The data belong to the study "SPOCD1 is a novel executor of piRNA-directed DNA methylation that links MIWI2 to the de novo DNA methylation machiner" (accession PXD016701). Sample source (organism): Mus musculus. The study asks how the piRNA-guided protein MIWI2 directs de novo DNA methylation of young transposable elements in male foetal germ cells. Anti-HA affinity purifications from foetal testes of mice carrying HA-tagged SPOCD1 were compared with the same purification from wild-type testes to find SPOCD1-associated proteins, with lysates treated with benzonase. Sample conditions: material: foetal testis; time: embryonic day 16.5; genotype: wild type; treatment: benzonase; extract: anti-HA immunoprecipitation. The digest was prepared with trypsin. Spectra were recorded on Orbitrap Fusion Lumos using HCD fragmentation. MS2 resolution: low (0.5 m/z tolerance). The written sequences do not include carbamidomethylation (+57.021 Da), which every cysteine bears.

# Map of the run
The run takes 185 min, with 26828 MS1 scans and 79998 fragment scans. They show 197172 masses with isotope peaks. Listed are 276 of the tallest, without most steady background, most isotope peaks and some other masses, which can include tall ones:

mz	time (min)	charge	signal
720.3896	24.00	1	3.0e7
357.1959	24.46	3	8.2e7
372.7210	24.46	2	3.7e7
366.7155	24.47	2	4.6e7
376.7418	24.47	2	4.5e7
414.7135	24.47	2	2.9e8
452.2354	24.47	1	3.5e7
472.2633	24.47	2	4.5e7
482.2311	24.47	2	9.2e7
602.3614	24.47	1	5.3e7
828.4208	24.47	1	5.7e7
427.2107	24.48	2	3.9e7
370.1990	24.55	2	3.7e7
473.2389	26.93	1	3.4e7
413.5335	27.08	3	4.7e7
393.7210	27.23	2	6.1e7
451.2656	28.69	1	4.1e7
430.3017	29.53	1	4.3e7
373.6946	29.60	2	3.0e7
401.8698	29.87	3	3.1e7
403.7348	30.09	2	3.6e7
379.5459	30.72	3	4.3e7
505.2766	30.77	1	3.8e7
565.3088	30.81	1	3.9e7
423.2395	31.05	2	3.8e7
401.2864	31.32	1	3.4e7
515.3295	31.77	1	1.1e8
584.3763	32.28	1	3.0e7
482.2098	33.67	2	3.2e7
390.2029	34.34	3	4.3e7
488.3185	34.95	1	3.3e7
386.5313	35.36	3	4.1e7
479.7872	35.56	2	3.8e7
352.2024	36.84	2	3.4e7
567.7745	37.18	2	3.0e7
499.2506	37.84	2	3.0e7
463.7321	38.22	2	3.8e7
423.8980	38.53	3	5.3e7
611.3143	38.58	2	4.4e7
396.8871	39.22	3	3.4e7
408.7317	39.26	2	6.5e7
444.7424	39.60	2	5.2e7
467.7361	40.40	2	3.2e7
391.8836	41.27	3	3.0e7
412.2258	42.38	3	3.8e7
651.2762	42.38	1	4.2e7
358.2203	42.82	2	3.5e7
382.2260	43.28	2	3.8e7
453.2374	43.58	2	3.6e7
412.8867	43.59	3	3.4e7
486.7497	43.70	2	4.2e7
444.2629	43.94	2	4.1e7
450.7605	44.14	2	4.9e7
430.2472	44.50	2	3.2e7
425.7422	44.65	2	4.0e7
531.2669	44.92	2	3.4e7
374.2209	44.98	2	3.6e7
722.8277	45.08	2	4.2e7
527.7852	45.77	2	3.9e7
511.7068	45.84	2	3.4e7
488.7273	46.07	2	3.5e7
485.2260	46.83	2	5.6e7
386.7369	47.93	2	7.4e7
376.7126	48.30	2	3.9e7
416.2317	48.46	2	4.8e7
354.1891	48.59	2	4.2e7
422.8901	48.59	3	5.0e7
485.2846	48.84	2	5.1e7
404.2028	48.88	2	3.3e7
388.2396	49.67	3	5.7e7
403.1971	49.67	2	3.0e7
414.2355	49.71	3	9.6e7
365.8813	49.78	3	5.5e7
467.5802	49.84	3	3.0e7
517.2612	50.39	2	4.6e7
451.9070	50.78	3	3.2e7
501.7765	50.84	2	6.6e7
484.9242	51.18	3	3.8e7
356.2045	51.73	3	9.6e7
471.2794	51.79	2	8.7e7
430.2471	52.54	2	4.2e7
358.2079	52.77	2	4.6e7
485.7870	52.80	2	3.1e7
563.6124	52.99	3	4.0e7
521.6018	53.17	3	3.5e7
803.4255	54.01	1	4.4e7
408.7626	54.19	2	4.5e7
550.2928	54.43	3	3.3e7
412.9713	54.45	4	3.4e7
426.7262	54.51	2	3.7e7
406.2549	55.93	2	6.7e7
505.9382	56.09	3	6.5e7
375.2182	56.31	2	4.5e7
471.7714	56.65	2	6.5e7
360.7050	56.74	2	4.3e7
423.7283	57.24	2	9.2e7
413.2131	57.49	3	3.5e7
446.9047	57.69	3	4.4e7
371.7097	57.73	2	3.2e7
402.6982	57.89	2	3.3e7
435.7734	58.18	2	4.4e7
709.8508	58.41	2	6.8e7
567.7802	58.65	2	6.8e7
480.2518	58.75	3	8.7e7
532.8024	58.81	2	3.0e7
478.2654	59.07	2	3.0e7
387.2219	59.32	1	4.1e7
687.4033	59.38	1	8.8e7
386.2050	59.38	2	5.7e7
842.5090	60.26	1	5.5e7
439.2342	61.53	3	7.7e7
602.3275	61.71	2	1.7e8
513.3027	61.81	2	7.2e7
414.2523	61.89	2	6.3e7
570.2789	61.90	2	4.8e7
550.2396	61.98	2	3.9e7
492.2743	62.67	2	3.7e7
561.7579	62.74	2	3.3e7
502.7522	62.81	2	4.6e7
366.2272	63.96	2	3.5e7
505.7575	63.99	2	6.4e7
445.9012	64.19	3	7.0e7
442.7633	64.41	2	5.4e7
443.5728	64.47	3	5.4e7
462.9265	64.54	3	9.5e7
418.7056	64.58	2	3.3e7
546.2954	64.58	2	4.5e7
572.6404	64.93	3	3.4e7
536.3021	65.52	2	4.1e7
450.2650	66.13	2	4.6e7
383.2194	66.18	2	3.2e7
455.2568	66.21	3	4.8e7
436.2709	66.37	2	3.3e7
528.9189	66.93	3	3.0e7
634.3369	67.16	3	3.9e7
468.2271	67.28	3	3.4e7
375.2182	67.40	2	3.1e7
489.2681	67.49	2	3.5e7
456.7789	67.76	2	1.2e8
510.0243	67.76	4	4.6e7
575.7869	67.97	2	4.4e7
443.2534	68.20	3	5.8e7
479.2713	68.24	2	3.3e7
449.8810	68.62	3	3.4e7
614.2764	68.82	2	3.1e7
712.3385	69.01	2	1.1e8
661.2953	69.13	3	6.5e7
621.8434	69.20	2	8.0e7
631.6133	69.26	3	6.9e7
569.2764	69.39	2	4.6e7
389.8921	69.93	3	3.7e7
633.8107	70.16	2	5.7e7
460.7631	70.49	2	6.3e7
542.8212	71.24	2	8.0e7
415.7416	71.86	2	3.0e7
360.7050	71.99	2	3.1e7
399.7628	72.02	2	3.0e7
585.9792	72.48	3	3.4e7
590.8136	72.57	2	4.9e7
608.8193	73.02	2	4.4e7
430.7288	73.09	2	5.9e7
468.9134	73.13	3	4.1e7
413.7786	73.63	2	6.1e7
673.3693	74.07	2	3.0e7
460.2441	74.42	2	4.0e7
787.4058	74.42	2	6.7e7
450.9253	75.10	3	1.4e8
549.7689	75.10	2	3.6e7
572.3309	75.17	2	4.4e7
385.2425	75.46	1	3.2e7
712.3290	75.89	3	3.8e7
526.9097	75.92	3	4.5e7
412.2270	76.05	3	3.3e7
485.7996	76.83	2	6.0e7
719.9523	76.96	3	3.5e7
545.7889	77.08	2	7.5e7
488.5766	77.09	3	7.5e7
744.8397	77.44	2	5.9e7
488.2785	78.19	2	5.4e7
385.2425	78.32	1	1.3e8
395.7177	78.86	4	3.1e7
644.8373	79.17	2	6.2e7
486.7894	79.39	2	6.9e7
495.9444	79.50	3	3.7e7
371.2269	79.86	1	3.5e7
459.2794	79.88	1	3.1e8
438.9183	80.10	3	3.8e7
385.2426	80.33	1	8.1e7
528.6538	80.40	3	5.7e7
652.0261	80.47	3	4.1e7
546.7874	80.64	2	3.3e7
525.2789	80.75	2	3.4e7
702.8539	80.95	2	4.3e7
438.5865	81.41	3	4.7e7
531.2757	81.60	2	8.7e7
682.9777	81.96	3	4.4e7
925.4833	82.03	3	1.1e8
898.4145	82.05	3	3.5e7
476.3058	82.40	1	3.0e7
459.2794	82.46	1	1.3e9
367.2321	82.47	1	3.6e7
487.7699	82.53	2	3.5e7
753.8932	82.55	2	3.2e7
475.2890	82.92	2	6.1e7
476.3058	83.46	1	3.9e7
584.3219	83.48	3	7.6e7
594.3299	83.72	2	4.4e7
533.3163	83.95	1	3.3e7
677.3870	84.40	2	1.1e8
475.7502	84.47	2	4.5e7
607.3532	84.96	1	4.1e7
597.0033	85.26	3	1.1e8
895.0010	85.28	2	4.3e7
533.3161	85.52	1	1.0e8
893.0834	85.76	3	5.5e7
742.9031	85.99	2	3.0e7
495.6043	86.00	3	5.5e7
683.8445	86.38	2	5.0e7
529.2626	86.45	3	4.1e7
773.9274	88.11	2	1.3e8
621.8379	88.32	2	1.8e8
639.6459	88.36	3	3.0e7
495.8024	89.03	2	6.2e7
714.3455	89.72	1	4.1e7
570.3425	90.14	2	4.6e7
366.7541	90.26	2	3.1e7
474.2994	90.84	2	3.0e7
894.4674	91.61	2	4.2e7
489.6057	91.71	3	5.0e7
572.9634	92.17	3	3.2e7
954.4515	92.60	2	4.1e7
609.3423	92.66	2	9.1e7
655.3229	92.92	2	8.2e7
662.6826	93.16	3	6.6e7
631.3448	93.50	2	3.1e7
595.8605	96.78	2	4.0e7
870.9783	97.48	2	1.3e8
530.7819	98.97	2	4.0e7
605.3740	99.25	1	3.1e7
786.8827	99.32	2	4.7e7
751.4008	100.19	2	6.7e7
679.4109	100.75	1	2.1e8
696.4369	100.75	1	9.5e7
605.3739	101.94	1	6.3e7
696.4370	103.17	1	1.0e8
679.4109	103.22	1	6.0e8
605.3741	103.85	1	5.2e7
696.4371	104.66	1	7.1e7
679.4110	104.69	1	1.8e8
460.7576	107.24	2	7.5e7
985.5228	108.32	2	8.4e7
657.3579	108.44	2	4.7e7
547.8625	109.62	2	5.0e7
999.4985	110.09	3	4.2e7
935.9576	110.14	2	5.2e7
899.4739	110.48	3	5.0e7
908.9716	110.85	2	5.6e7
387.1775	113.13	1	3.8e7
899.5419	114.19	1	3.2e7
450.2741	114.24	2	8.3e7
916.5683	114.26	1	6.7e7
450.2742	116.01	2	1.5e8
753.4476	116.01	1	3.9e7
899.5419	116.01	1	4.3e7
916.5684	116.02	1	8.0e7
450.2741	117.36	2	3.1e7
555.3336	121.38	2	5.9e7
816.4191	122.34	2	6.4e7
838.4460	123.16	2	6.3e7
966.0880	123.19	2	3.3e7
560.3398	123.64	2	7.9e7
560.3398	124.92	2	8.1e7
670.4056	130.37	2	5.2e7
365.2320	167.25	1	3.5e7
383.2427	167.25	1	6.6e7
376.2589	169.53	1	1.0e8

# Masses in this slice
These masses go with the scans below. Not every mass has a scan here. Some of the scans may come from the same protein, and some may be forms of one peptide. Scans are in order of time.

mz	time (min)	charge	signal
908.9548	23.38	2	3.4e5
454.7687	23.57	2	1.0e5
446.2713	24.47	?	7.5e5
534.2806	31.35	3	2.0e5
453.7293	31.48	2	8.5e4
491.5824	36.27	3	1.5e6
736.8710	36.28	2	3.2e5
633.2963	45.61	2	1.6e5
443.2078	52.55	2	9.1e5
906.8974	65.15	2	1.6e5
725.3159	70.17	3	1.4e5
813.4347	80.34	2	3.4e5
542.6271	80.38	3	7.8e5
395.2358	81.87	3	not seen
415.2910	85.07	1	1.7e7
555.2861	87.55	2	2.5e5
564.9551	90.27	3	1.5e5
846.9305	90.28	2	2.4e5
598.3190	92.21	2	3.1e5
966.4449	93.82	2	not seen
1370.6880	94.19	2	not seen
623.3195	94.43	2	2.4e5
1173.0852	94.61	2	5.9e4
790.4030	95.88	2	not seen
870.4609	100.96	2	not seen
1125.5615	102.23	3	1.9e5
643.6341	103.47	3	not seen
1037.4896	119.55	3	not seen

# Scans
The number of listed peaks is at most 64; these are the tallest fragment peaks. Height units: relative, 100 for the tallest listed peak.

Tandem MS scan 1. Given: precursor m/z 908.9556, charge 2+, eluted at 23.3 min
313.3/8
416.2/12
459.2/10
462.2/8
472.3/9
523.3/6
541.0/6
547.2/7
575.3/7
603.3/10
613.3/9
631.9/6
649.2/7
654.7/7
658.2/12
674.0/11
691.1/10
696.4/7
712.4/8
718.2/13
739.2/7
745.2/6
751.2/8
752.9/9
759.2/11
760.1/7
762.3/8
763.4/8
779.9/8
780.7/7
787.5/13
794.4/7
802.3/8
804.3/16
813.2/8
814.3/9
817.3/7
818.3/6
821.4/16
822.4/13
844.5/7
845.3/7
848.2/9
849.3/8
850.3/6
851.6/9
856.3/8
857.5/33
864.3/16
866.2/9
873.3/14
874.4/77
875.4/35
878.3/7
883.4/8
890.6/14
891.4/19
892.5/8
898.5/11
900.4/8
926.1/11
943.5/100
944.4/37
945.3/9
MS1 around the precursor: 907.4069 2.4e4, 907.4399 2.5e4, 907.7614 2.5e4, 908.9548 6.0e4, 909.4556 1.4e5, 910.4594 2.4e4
Peak labels: 658.2 -> y5, 943.5 -> y7 +WV, 472.3 -> b5, 603.3 -> b6 +M, 874.4 -> b9 +GDV, 575.3 -> a6, 856.3 -> b9-18 or y15-18^2, 875.4 -> b9 M+1, 944.4 -> y7 M+1
Potential peptides:
* SVIATMGDVWVPWAER (0.85)
From: Protein phosphatase 1 regulatory subunit 3F (Ppp1r3f, Q9JIG4)

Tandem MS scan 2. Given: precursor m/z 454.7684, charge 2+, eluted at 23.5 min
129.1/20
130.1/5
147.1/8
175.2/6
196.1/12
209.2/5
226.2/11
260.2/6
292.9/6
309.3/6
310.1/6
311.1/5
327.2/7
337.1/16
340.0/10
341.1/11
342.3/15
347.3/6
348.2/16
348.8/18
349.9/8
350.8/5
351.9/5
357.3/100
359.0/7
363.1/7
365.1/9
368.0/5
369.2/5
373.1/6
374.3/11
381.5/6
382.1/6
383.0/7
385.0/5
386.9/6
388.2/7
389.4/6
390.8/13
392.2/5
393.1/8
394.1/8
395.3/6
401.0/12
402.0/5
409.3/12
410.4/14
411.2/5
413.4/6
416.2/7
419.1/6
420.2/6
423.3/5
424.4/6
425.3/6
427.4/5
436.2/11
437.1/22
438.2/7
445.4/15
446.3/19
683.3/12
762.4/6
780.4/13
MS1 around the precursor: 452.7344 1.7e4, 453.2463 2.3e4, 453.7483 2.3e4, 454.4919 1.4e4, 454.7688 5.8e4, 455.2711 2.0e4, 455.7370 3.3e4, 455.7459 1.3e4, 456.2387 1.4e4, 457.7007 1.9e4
Peak labels: 147.1 -> y1 +K, 374.3 -> y3 +VK, 683.3 -> y6 +HGD, 342.3 -> y6^2, 780.4 -> y7 +P, 390.8 -> y7^2, 226.2 -> b2 +KP, 420.2 -> b4 +HG, 129.1 -> y1-18, 357.3 -> y3-17, 209.2 -> b2-17, 392.2 -> a4
Potential peptides:
* KPHGDVKK (0.99)
From: Ral GTPase-activating protein subunit alpha-1 (Ralgapa1, Q6GYP7)

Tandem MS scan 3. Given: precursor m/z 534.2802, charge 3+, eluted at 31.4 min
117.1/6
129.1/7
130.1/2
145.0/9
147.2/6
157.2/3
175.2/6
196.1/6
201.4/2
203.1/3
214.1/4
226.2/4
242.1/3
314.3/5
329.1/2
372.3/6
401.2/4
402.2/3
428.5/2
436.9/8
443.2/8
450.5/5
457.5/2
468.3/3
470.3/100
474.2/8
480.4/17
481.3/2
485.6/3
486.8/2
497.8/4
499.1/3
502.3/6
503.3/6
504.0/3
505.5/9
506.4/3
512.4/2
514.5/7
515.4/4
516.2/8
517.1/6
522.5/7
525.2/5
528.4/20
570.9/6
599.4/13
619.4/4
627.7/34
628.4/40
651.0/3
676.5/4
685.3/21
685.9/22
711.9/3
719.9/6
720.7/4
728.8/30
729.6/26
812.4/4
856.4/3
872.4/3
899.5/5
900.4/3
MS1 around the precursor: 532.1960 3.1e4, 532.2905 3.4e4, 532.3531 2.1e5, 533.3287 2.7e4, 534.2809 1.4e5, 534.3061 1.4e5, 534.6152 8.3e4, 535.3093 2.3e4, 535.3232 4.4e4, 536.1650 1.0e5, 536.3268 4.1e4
Peak labels: 147.2 -> y1 +K, 372.3 -> y3 +PK, 899.5 -> y9, 514.5 -> y10^2 +Q, 599.4 -> y12^2 +GL, 728.8 -> y15^2 +SDG, 145.0 -> b2 +GS, 512.4 -> y5-18, 505.5 -> y10-18^2, 214.1 -> b3-18, 329.1 -> b4-18, 117.1 -> a2, 627.7 -> y13^2 or y6, 685.3 -> y14^2 or b8-17, 528.4 -> p-18^3, 900.4 -> y9 M+1
Potential peptides:
* GSSDGGLQSGKPSAPKK (0.99)
From: Proline-, glutamic acid- and leucine-rich protein 1 (Pelp1, Q9DBD5)

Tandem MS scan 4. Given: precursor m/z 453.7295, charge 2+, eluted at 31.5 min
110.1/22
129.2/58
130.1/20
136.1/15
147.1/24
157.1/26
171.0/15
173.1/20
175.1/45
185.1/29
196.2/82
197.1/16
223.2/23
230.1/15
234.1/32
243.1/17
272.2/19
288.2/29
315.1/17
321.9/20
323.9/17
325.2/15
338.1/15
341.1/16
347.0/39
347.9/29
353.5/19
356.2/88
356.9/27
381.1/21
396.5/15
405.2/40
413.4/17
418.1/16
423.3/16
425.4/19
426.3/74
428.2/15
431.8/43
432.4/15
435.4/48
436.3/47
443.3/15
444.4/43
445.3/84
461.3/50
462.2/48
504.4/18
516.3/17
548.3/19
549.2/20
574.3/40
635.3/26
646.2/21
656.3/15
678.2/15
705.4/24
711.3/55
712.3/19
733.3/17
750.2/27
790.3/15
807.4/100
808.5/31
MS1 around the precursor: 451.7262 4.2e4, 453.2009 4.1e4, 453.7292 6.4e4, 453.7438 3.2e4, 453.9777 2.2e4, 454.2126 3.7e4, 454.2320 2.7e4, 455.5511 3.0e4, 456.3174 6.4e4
Peak labels: 147.1 -> y1 +K, 234.1 -> y2 +S, 548.3 -> y6, 635.3 -> y7 +S, 750.2 -> y8 +D, 807.4 -> y9 +G, 157.1 -> b2 +VG, 272.2 -> b3 +D, 733.3 -> y8-17, 341.1 -> b4-18, 129.2 -> a2 or y1-18, 444.4 -> p-18^2, 808.5 -> y9 M+1
Potential peptides:
* VGDSGGSISK (0.99)
From: A-kinase anchor protein 9 (Akap9, Q70FJ1)

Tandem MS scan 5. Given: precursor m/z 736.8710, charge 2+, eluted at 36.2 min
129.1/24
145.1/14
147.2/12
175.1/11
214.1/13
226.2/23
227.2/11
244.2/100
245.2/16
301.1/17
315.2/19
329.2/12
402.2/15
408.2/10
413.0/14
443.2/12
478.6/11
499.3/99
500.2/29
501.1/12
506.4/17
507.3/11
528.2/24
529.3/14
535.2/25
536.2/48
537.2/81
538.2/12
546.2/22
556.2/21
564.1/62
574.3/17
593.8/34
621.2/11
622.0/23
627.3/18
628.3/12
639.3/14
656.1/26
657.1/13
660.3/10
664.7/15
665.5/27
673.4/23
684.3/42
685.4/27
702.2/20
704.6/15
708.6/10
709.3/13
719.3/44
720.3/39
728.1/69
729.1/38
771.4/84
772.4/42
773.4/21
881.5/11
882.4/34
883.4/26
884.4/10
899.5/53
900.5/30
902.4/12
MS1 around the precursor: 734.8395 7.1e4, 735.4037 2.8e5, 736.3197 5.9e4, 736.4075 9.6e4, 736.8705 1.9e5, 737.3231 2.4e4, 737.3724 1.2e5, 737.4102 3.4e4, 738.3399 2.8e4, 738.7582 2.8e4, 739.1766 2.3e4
Compared with scan 3, this peptide measures about 128.09 Da lighter. Shared peaks include scan 3's b2 and y1. Shifted by that mass: scan 3's y3 to 244.2 (y2 here), y9 to 771.4 (y8 here).
Peak labels: 147.2 -> y1 +K, 244.2 -> y2 +P, 315.2 -> y3 +A, 402.2 -> y4 +S, 499.3 -> y5 +P, 627.3 -> y6 +K, 684.3 -> y7 +G, 771.4 -> y8 +S, 899.5 -> y9 +Q, 564.1 -> y12^2 +GGL, 145.1 -> b2 +GS, 574.3 -> b7, 702.2 -> b8 +Q, 129.1 -> y1-18, 226.2 -> y2-18, 881.5 -> y9-18, 214.1 -> b3-18, 329.2 -> b4-18, 556.2 -> b7-18, 546.2 -> a7, 728.1 -> p-18^2, 500.2 -> y5 M+1, 772.4 -> y8 M+1, 900.5 -> y9 M+1
Potential peptides:
* GSSDGGLQSGKPSAPK (0.99)
From: Proline-, glutamic acid- and leucine-rich protein 1 (Pelp1, Q9DBD5)

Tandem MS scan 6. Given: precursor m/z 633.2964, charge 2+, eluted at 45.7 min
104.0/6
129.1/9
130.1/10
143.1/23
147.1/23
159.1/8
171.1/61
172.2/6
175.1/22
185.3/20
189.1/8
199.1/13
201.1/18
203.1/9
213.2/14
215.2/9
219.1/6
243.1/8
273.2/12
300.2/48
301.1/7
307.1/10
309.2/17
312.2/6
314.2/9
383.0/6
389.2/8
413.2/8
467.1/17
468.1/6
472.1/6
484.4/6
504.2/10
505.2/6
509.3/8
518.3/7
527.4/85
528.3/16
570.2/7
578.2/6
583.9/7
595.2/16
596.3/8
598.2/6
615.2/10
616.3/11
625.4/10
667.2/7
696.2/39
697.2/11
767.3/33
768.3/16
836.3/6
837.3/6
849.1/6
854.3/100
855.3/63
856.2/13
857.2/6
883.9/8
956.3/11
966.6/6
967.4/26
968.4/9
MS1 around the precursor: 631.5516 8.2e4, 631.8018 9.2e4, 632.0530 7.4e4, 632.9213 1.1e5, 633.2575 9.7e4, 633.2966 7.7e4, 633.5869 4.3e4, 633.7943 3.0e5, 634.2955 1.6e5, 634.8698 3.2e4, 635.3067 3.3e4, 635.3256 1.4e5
Peak labels: 147.1 -> y1 +K, 667.2 -> y5, 768.3 -> y6 +T, 855.3 -> y7 +S, 956.3 -> y8 +T, 527.4 -> y9^2 +P, 583.9 -> y10^2 +L, 213.2 -> b2 +VL, 129.1 -> y1-18, 130.1 -> y1-17, 578.2 -> y4-18, 518.3 -> y9-18^2, 185.3 -> a2, 856.2 -> y7 M+1
Potential peptides:
* VLPTSTACCEK (0.99)
From: PR domain-containing protein 11 (Prdm11, A0A5F8MPE3)

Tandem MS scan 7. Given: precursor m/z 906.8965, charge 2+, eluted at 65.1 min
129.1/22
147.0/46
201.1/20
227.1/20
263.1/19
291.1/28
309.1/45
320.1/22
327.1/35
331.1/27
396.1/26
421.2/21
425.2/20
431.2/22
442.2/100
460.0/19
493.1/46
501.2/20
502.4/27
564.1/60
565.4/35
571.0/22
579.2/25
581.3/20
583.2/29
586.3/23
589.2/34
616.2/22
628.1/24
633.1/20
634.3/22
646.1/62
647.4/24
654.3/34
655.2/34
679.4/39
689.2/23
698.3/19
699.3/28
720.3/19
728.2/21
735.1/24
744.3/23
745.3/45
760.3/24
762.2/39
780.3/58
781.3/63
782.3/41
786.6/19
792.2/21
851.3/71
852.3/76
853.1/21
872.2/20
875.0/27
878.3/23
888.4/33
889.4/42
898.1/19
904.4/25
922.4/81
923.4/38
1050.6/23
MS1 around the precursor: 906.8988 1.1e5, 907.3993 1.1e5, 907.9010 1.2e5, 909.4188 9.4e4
Peak labels: 147.0 -> y1 +K, 291.1 -> y3 +GS, 493.1 -> y5 +SD, 564.1 -> y6 +A, 679.4 -> y7 +D, 780.3 -> y8 +T, 851.3 -> y9 +A, 922.4 -> y10 +A, 460.0 -> b4, 129.1 -> y1-18, 904.4 -> y10-18, 327.1 -> b3-18, 442.2 -> b4-18, 589.2 -> b5-18, 745.3 -> b7-18, 579.2 -> a5, 898.1 -> p-18^2, 923.4 -> y10 M+1
Potential peptides:
* ESQDFGVQAATDASDGSK (0.99)
From: G-protein coupled receptor 179 (Gpr179, E9PY61)

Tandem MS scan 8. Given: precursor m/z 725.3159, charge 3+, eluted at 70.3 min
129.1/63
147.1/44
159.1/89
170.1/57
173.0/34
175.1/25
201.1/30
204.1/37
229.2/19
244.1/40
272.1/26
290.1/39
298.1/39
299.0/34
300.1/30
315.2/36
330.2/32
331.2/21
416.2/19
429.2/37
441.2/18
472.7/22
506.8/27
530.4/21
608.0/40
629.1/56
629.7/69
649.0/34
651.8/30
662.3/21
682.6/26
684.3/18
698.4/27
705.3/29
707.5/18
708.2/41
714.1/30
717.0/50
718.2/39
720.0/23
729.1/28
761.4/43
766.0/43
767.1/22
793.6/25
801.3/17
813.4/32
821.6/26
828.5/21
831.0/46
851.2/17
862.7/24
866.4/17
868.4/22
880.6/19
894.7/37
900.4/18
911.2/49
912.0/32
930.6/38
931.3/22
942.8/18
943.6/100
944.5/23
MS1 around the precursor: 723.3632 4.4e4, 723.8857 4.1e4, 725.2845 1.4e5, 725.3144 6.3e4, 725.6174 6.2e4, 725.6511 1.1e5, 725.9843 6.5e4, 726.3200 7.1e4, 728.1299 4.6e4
Peak labels: 147.1 -> y1 +K, 244.1 -> y2 +P, 684.3 -> y6, 813.4 -> y7 +E, 530.4 -> y9^2 +DM, 651.8 -> y12^2 +GAD, 766.0 -> y14^2 +VE, 930.6 -> y17^2 +TVE, 315.2 -> b2 +WQ, 416.2 -> b3 +T, 129.1 -> y1-18, 707.5 -> y13-18^2, 159.1 -> Imm-W
Potential peptides:
* WQTVEVEGADDMESEHSPK (0.99)
From: Condensin-2 complex subunit G2 (Ncapg2, Q6DFV1)

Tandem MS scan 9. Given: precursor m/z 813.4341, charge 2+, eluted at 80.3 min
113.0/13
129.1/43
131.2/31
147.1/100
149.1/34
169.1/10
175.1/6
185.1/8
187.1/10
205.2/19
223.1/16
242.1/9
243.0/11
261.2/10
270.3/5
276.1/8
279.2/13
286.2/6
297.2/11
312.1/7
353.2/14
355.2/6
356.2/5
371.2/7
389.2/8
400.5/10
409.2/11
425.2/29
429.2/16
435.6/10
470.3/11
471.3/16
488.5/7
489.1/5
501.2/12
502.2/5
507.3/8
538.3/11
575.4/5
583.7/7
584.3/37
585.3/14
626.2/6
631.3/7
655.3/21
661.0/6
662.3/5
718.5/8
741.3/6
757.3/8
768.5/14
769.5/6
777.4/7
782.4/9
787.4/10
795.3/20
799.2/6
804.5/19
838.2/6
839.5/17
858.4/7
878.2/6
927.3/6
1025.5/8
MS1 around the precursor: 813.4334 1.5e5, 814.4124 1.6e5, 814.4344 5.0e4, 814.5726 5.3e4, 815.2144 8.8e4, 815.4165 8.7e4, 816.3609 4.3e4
Peak labels: 175.1 -> y1 +R, 584.3 -> y5, 655.3 -> y6 +A, 768.5 -> y7 +L, 839.5 -> y8 +A, 242.1 -> b2 +LK, 355.2 -> b3 +L, 470.3 -> b4 +D, 787.4 -> b7 +MGE, 858.4 -> b8 +A, 286.2 -> y2-17, 1025.5 -> y10 or b10-17, 804.5 -> p-18^2, 585.3 -> y5 M+1
Potential peptides:
* LKLDMGEALAPPSQR (0.99)
From: Proline-, glutamic acid- and leucine-rich protein 1 (Pelp1, Q9DBD5)

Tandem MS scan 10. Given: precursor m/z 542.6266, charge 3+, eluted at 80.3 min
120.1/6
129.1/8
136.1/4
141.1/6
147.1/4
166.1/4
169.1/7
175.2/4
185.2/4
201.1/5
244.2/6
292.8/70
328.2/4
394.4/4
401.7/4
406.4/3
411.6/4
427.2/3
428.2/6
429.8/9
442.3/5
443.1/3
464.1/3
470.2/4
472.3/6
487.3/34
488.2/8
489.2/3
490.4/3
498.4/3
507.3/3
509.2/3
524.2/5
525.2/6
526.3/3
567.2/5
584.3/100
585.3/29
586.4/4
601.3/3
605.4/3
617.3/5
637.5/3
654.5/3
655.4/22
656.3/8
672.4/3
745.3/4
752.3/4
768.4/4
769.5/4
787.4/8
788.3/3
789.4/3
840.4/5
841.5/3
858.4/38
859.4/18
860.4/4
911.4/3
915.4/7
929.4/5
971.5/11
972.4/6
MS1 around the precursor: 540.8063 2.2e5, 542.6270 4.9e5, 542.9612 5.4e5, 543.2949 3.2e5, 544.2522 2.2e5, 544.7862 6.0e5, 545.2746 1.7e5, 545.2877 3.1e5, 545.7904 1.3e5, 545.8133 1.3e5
The same neutral mass as scan 9, at another charge and at about the same time. The peaks in common include scan 9's b7, b8, y1, y5, y6 and y7.
Peak labels: 175.2 -> y1 +R, 487.3 -> y4 +PSQ, 584.3 -> y5 +P, 292.8 -> y5^2, 655.4 -> y6 +A, 768.4 -> y7 +L, 601.3 -> b5, 787.4 -> b7 +GE, 858.4 -> b8 +A, 429.8 -> b8^2, 971.5 -> b9 +L, 567.2 -> y5-17, 840.4 -> b8-18, 488.2 -> y4 M+1, 585.3 -> y5 M+1, 656.3 -> y6 M+1, 788.3 -> b7 M+1, 841.5 -> b8-18 M+1, 859.4 -> b8 M+1, 972.4 -> b9 M+1
Potential peptides:
* LKLDMGEALAPPSQR (0.99)
From: Proline-, glutamic acid- and leucine-rich protein 1 (Pelp1, Q9DBD5)

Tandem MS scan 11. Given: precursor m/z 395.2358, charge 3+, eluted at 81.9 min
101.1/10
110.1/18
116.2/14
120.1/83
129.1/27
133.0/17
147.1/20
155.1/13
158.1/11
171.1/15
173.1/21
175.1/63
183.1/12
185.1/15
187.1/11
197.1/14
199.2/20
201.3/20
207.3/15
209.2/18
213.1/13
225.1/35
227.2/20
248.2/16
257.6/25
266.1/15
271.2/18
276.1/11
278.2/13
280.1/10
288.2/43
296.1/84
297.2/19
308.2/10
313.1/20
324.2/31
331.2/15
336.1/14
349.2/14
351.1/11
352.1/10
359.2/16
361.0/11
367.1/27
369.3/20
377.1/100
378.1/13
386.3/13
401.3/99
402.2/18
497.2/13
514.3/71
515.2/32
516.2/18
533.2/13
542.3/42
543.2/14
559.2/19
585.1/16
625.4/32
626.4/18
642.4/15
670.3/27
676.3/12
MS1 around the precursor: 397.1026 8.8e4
Peak labels: 175.1 -> y1 +R, 288.2 -> y2 +L, 401.3 -> y3 +I, 514.3 -> y4 +I, 642.4 -> y5 +Q, 225.1 -> b2 +SH, 296.1 -> b3 +A, 542.3 -> b5 +VF, 670.3 -> b6 +Q, 158.1 -> y1-17, 271.2 -> y2-17, 377.1 -> b4-18, 110.1 -> Imm-H, 120.1 -> Imm-F, 378.1 -> b4-18 M+1, 402.2 -> y3 M+1, 515.2 -> y4 M+1, 543.2 -> b5 M+1
Potential peptides:
* SHAVFQIILR (0.95)
From: Kinesin-like protein KIF2A (Kif2a, P28740)

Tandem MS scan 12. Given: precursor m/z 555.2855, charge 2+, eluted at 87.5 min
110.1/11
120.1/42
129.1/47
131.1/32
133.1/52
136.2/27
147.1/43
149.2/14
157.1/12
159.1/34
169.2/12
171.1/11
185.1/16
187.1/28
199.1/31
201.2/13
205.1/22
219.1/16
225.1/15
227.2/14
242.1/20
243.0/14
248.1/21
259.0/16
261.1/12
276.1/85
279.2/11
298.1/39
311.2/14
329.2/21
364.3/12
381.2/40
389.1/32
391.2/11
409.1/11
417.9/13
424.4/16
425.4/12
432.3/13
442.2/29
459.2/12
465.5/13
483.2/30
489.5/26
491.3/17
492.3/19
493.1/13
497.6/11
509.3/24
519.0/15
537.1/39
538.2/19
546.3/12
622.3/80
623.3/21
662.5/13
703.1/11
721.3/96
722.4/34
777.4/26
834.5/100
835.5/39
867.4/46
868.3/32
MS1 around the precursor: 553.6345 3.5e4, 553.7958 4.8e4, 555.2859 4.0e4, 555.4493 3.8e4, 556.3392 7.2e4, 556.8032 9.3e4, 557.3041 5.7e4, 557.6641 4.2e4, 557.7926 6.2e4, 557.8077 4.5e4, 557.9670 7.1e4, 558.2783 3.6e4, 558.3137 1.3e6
Peak labels: 147.1 -> y1 +K, 381.2 -> y3 +SF, 509.3 -> y4 +Q, 622.3 -> y5 +L, 721.3 -> y6 +V, 834.5 -> y7 +L, 417.9 -> y7^2, 276.1 -> b2 +DC, 389.1 -> b3 +L, 129.1 -> y1-18, 492.3 -> y4-17, 248.1 -> a2, 546.3 -> p-18^2, 120.1 -> Imm-F, 623.3 -> y5 M+1, 722.4 -> y6 M+1, 835.5 -> y7 M+1
Potential peptides:
* DCLVLQSFK (0.98)
From: Phosphatidylinositol 4-phosphate 5-kinase type-1 alpha (Pip5k1a, P70182)

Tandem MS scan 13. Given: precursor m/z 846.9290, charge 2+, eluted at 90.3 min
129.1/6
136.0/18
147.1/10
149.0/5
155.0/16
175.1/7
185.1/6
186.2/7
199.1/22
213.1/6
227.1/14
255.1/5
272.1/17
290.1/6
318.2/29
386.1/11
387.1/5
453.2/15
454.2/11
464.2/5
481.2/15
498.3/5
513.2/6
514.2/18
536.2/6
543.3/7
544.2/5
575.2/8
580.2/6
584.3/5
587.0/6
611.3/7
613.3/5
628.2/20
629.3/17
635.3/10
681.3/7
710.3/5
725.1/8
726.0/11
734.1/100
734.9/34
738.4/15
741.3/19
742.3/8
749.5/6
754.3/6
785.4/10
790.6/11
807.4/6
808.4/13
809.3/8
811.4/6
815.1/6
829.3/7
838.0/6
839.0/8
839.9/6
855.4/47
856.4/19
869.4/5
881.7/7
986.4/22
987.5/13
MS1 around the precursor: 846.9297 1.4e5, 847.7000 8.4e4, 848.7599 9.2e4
Peak labels: 175.1 -> y1 +R, 272.1 -> y2 +P, 386.1 -> y3 +N, 514.2 -> y4 +Q, 628.2 -> y5 +N, 741.3 -> y6 +L, 855.4 -> y7 +N, 986.4 -> y8 +M, 575.2 -> y9^2 +Y, 734.1 -> y12^2 +PGY, 790.6 -> y13^2 +L, 227.1 -> b2 +LL, 544.2 -> b5 +PGY, 255.1 -> y2-17, 199.1 -> a2, 838.0 -> p-18^2, 136.0 -> Imm-Y, 742.3 -> y6 M+1, 856.4 -> y7 M+1, 987.5 -> y8 M+1
Potential peptides:
* LLPGYYMNLNQNPR (0.99)
From: Phosphatidylinositol 4-phosphate 5-kinase type-1 alpha (Pip5k1a, P70182) (or a close relative)

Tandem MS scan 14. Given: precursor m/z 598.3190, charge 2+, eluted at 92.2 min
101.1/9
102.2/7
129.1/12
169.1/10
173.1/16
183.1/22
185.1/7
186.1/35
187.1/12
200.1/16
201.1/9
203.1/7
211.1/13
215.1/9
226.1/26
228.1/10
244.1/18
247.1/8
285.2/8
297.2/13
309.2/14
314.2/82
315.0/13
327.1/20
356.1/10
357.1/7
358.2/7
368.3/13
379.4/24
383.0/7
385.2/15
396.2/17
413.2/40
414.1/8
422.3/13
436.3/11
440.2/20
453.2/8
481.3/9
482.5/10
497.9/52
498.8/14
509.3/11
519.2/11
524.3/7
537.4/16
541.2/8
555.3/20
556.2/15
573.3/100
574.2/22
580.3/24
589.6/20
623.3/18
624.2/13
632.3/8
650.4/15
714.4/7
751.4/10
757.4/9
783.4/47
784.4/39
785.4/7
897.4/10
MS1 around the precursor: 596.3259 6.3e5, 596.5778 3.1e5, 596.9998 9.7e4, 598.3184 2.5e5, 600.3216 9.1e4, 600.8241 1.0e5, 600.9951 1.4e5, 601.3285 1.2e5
Peak labels: 247.1 -> y2 +LD, 573.3 -> y5 +PQT, 783.4 -> y7 +PL, 186.1 -> b2 +GQ, 314.2 -> b3 +Q, 413.2 -> b4 +V, 623.3 -> b6 +PL, 555.3 -> y5-18, 169.1 -> b2-17, 297.2 -> b3-17, 396.2 -> b4-17, 385.2 -> a4, 414.1 -> b4 M+1, 574.2 -> y5 M+1
Potential peptides:
* GQQVPLPQTLD (0.99)
From: CST complex subunit TEN1 (Ten1, Q9D7K2)

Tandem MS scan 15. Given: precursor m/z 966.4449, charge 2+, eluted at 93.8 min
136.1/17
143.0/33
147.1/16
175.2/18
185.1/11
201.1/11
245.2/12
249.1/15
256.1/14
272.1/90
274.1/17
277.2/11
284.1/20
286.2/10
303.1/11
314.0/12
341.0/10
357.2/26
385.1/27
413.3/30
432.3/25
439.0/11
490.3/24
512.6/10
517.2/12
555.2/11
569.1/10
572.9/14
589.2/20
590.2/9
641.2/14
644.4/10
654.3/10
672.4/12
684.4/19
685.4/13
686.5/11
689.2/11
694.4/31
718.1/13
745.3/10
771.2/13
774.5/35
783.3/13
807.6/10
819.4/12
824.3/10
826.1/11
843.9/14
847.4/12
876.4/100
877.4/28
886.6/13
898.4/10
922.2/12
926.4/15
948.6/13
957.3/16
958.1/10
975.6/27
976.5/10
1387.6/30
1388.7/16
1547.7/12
Peak labels: 175.2 -> y1 +R, 490.3 -> y4 +GEE, 589.2 -> y5 +V, 718.1 -> y6 +E, 819.4 -> y7 +T, 876.4 -> y8 +G, 439.0 -> y8^2, 975.6 -> y9 +V, 1387.6 -> y12 +PWE, 694.4 -> y12^2, 1547.7 -> y13 +C, 774.5 -> y13^2, 143.0 -> b2 +AA, 272.1 -> b3 +E, 385.1 -> b4 +I, 286.2 -> y2-18, 357.2 -> a4, 517.2 -> a5, 590.2 -> y5 M+1, 877.4 -> y8 M+1, 976.5 -> y9 M+1, 1388.7 -> y12 M+1
Potential peptides:
* AAEICPWEVGTEVGEER (0.99)
From: G-protein coupled receptor 179 (Gpr179, E9PY61)

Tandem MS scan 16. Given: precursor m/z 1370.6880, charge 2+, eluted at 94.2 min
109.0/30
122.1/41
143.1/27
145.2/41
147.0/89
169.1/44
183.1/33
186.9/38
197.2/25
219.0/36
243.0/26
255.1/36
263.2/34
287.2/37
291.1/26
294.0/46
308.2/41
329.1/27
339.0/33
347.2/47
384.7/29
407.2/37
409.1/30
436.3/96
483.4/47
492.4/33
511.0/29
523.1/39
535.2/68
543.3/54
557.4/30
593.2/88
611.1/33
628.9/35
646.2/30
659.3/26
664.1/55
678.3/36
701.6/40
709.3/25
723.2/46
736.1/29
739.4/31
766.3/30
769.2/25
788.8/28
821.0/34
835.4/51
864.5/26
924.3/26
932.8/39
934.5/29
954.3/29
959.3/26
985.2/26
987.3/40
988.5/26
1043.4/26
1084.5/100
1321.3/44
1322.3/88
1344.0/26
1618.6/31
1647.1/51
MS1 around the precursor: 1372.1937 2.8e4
Peak labels: 409.1 -> y3 +SFR, 593.2 -> y5 +PS, 664.1 -> y6 +A, 987.3 -> y9 +PPE, 1084.5 -> y10 +P, 1321.3 -> y26^2, 197.2 -> b2 +VP, 294.0 -> b3 +P, 407.2 -> b4 +L, 535.2 -> b5 +Q, 709.3 -> b7 +SS, 766.3 -> b8 +G, 934.5 -> b10 +PA, 169.1 -> a2, 988.5 -> y9 M+1
Potential peptides:
* VPPLQSSGPACPTPAPVPPPEAPSSFR (0.99)
From: Proline-, glutamic acid- and leucine-rich protein 1 (Pelp1, Q9DBD5)

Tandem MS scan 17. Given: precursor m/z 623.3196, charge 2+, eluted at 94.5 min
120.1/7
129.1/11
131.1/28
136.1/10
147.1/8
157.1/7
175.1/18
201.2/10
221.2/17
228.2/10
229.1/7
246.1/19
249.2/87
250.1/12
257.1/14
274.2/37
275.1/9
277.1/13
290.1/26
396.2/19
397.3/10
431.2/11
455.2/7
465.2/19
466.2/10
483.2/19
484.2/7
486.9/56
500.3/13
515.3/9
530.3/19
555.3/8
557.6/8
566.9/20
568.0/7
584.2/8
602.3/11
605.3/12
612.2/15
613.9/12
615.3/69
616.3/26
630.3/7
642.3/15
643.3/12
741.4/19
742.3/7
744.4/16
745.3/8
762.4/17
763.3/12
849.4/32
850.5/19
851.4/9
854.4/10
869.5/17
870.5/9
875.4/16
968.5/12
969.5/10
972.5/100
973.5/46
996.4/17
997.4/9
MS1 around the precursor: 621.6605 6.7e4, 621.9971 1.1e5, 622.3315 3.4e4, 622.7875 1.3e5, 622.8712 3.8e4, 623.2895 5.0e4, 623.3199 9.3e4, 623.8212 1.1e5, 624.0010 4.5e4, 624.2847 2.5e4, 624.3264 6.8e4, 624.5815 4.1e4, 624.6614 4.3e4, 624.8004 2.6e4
Peak labels: 175.1 -> y1 +R, 274.2 -> y2 +V, 500.3 -> y4 +IL, 615.3 -> y5 +D, 744.4 -> y6 +E, 875.4 -> y7 +M, 972.5 -> y8 +P, 486.9 -> y8^2, 566.9 -> y9^2 +C, 157.1 -> y1-18, 246.1 -> a2, 257.1 -> y2-17 or b2-17, 616.3 -> y5 M+1, 745.3 -> y6 M+1, 973.5 -> y8 M+1
Potential peptides:
* ICPMEDILVR (0.99)
From: Condensin-2 complex subunit G2 (Ncapg2, Q6DFV1)

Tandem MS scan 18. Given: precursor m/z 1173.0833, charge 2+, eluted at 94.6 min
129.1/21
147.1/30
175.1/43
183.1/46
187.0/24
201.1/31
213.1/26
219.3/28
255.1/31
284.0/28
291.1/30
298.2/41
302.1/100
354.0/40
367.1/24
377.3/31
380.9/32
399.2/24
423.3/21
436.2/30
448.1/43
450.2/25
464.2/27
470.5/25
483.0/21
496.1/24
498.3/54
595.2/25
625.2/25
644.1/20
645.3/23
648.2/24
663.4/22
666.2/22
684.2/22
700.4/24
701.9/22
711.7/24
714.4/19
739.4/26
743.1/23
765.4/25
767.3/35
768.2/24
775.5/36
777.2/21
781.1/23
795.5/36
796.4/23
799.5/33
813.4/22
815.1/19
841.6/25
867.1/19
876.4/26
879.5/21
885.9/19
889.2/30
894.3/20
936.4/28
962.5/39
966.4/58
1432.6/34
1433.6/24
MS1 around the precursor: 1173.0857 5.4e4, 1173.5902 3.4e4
Peak labels: 175.1 -> y1 +R, 377.3 -> y3 +SD, 448.1 -> y4 +A, 777.2 -> y7 +SLE, 962.5 -> y9 +GQ, 1432.6 -> y14, 187.0 -> b2 +VS, 302.1 -> b3 +D, 625.2 -> b6 +LPL, 813.4 -> b8 +ST, 284.0 -> b3-18, 795.5 -> b8-18, 894.3 -> b9-18, 796.4 -> b8-18 M+1, 1433.6 -> y14 M+1
Potential peptides:
* VSDLPLSTVGQGVEGQSLEASDR as its M+1 isotope (0.85)
From: G-protein coupled receptor 179 (Gpr179, E9PY61)

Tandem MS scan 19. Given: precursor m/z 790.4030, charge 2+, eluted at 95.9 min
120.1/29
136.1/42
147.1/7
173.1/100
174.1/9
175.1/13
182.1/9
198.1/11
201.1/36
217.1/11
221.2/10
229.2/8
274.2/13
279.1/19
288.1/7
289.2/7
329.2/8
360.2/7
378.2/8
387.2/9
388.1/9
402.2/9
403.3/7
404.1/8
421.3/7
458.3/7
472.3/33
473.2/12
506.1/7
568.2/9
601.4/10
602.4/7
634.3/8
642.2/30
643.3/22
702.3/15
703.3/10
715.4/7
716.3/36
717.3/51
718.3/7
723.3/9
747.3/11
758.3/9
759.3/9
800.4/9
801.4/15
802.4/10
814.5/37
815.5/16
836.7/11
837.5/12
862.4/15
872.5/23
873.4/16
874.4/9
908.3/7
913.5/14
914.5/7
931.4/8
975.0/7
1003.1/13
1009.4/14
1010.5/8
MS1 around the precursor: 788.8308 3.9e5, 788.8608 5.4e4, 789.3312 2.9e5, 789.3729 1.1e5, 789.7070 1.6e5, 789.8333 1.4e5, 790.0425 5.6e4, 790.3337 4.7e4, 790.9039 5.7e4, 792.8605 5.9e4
Peak labels: 175.1 -> y1 +R, 274.2 -> y2 +V, 634.3 -> y6, 747.3 -> y7 +I, 862.4 -> y8 +D, 1009.4 -> y9 +F, 201.1 -> b2 +VT, 387.2 -> b4 +GE, 718.3 -> b7 +LAF, 173.1 -> a2, 472.3 -> a5, 120.1 -> Imm-F, 1010.5 -> y9 M+1
Potential peptides:
* VTGELAFDISSADVR (0.99)
From: Condensin-2 complex subunit G2 (Ncapg2, Q6DFV1)

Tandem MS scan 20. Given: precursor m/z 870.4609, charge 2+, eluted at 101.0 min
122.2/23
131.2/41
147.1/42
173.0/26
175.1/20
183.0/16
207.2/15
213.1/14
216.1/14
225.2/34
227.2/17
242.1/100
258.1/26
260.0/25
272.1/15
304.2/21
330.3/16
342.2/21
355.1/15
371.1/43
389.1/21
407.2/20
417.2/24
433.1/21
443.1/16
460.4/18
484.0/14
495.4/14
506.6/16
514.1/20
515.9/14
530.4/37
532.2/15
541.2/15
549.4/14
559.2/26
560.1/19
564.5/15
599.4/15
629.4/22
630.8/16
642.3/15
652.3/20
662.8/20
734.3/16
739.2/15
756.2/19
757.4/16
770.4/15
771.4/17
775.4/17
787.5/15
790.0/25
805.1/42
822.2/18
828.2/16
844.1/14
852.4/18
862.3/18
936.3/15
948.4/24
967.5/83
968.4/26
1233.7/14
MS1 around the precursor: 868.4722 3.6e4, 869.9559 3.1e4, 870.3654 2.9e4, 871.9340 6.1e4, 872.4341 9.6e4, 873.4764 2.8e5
Peak labels: 175.1 -> y1 +R, 304.2 -> y2 +E, 417.2 -> y3 +I, 530.4 -> y4 +L, 629.4 -> y5 +V, 967.5 -> y8 +PLQ, 242.1 -> b2 +IQ, 371.1 -> b3 +E, 805.1 -> y14-18^2, 225.2 -> b2-17, 756.2 -> b7-17, 852.4 -> b8-18, 968.4 -> y8 M+1
Potential peptides:
* IQETGDEPLQVLIER (0.99)
From: A-kinase anchor protein 9 (Akap9, Q70FJ1)

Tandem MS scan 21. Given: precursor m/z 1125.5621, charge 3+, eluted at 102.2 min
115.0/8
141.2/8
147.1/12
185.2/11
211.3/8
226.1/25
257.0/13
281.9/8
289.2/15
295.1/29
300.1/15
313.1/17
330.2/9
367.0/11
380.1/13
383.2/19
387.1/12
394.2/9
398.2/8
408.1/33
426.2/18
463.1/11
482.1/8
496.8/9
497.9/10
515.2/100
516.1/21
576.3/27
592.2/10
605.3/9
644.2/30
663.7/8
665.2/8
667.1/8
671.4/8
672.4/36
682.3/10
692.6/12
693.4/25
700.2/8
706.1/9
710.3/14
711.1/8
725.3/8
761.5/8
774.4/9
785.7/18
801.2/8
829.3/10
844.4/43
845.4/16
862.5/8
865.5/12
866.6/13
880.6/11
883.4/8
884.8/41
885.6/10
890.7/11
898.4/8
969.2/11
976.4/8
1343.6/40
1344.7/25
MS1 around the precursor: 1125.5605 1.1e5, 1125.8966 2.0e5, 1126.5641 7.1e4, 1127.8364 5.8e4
Peak labels: 289.2 -> y2 +NR, 515.2 -> y4 +PE, 644.2 -> y5 +E, 844.4 -> y7 +SL, 1343.6 -> y12, 672.4 -> y12^2, 884.8 -> y16^2, 969.2 -> y18^2 +PA, 257.0 -> b2 +QQ, 710.3 -> b7, 898.4 -> b9 +ST, 693.4 -> b7-17, 682.3 -> a7, 516.1 -> y4 M+1, 711.1 -> b7 M+1, 845.4 -> y7 M+1, 1344.7 -> y12 M+1
Potential peptides:
* QQPIGDASTLQTPTPAPQSIPSDSLSLEPENR (0.90)
From: CST complex subunit TEN1 (Ten1, Q9D7K2)

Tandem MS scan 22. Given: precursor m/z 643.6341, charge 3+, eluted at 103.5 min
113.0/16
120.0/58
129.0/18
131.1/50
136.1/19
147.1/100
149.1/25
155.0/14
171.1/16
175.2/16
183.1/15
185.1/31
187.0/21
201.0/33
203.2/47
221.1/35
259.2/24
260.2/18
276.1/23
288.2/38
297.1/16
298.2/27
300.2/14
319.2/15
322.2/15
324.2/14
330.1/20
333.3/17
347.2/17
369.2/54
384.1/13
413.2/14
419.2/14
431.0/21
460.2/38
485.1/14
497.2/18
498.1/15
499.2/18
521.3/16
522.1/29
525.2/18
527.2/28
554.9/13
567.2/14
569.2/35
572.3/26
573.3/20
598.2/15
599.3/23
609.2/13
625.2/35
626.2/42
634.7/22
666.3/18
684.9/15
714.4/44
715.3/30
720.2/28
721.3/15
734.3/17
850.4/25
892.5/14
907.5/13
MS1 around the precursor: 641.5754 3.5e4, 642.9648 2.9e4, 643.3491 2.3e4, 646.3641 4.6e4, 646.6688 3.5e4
Peak labels: 175.2 -> y1 +R, 288.2 -> y2 +I, 460.2 -> y4 +GD, 720.2 -> y6 +FL, 684.9 -> y11^2, 347.2 -> b4, 850.4 -> b8, 171.1 -> b2-18, 120.0 -> Imm-F
Potential peptides:
* STASTLCEETEFLGDIR (0.99)
From: PR domain-containing protein 11 (Prdm11, A0A5F8MPE3)

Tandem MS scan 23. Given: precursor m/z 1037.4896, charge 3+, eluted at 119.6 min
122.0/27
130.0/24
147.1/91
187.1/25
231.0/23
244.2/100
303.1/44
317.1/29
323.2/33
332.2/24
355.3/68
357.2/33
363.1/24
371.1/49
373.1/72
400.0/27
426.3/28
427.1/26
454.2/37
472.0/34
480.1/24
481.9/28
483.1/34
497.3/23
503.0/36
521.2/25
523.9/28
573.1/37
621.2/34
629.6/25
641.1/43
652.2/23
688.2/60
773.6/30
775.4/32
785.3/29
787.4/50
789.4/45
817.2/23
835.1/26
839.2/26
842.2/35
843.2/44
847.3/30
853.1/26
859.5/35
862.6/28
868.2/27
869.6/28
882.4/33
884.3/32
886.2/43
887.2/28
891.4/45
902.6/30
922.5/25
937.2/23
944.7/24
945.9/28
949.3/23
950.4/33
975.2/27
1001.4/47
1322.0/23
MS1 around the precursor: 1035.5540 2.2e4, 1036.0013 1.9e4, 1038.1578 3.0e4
Peak labels: 147.1 -> y1 +K, 244.2 -> y2 +P, 357.2 -> y3 +L, 573.1 -> y5 +TD, 688.2 -> y6 +D, 787.4 -> y7 +V, 886.2 -> y8 +V, 1001.4 -> y9 +D, 629.6 -> y11^2 +QE, 839.2 -> y15^2, 882.4 -> y16^2 +S, 373.1 -> b4, 187.1 -> b4^2, 842.2 -> b8, 130.0 -> y1-17, 472.0 -> y4 or b5, 887.2 -> y8 M+1
Potential peptides:
* AAETVCPLEGTMSSGLFTQEDVVDTDLPK (0.99)
From: G-protein coupled receptor 179 (Gpr179, E9PY61)

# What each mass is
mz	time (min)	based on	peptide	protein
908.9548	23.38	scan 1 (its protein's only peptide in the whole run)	SVIATMGDVWVPWAER	Ppp1r3f (rests on one peptide)
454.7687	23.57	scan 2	KPHGDVKK	Ralgapa1
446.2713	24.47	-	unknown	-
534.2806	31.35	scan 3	GSSDGGLQSGKPSAPKK	Pelp1
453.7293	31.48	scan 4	VGDSGGSISK	Akap9
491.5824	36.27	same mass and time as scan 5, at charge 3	GSSDGGLQSGKPSAPK	Pelp1
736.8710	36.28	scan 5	GSSDGGLQSGKPSAPK	Pelp1
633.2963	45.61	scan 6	VLPTSTACCEK	Prdm11
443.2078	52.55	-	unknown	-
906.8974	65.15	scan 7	ESQDFGVQAATDASDGSK	Gpr179
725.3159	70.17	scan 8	WQTVEVEGADDMESEHSPK	Ncapg2
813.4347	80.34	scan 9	LKLDMGEALAPPSQR	Pelp1
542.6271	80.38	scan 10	LKLDMGEALAPPSQR	Pelp1
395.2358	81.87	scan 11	SHAVFQIILR	Kif2a
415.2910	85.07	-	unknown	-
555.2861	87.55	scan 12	DCLVLQSFK	Pip5k1a
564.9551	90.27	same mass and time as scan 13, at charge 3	LLPGYYMNLNQNPR	Pip5k1a (or a close relative)
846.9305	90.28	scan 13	LLPGYYMNLNQNPR	Pip5k1a (or a close relative)
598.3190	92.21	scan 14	GQQVPLPQTLD	Ten1
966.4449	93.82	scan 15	AAEICPWEVGTEVGEER	Gpr179
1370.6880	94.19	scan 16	VPPLQSSGPACPTPAPVPPPEAPSSFR	Pelp1
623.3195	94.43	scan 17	ICPMEDILVR	Ncapg2
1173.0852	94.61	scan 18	VSDLPLSTVGQGVEGQSLEASDR as its M+1 isotope	Gpr179
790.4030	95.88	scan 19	VTGELAFDISSADVR	Ncapg2
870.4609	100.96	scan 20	IQETGDEPLQVLIER	Akap9
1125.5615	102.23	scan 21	QQPIGDASTLQTPTPAPQSIPSDSLSLEPENR	Ten1
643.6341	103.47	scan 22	STASTLCEETEFLGDIR	Prdm11
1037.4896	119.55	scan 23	AAETVCPLEGTMSSGLFTQEDVVDTDLPK	Gpr179

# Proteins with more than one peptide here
- Scans 3, 5, 9, 10 and 16: 4 peptides of Proline-, glutamic acid- and leucine-rich protein 1 (Pelp1, Q9DBD5). These scans cover residues 481-512 and 636-662 of its 1123 residues.
- Scans 4 and 20: 2 peptides of A-kinase anchor protein 9 (Akap9, Q70FJ1). These scans cover residues 1002-1011 and 1139-1153 of its 3797 residues.
- Scans 6 and 22: 2 peptides of PR domain-containing protein 11 (Prdm11, A0A5F8MPE3). These scans cover residues 802-818 and 1075-1085 of its 1172 residues.
- Scans 7, 15, 18 and 23: 4 peptides of G-protein coupled receptor 179 (Gpr179, E9PY61). These scans cover residues 1669-1685, 1853-1875, 2029-2046 and 2104-2132 of its 2293 residues.
- Scans 8, 17 and 19: 3 peptides of Condensin-2 complex subunit G2 (Ncapg2, Q6DFV1). These scans cover residues 70-88, 422-436 and 496-505 of its 1138 residues.
- Scans 12 and 13: 2 peptides of Phosphatidylinositol 4-phosphate 5-kinase type-1 alpha (Pip5k1a, P70182). These scans cover residues 192-205 and 296-304 of its 546 residues. 1 of the peptides could also come from a close relative.
- Scans 14 and 21: 2 peptides of CST complex subunit TEN1 (Ten1, Q9D7K2). These scans cover residues 119-161 of its 161 residues.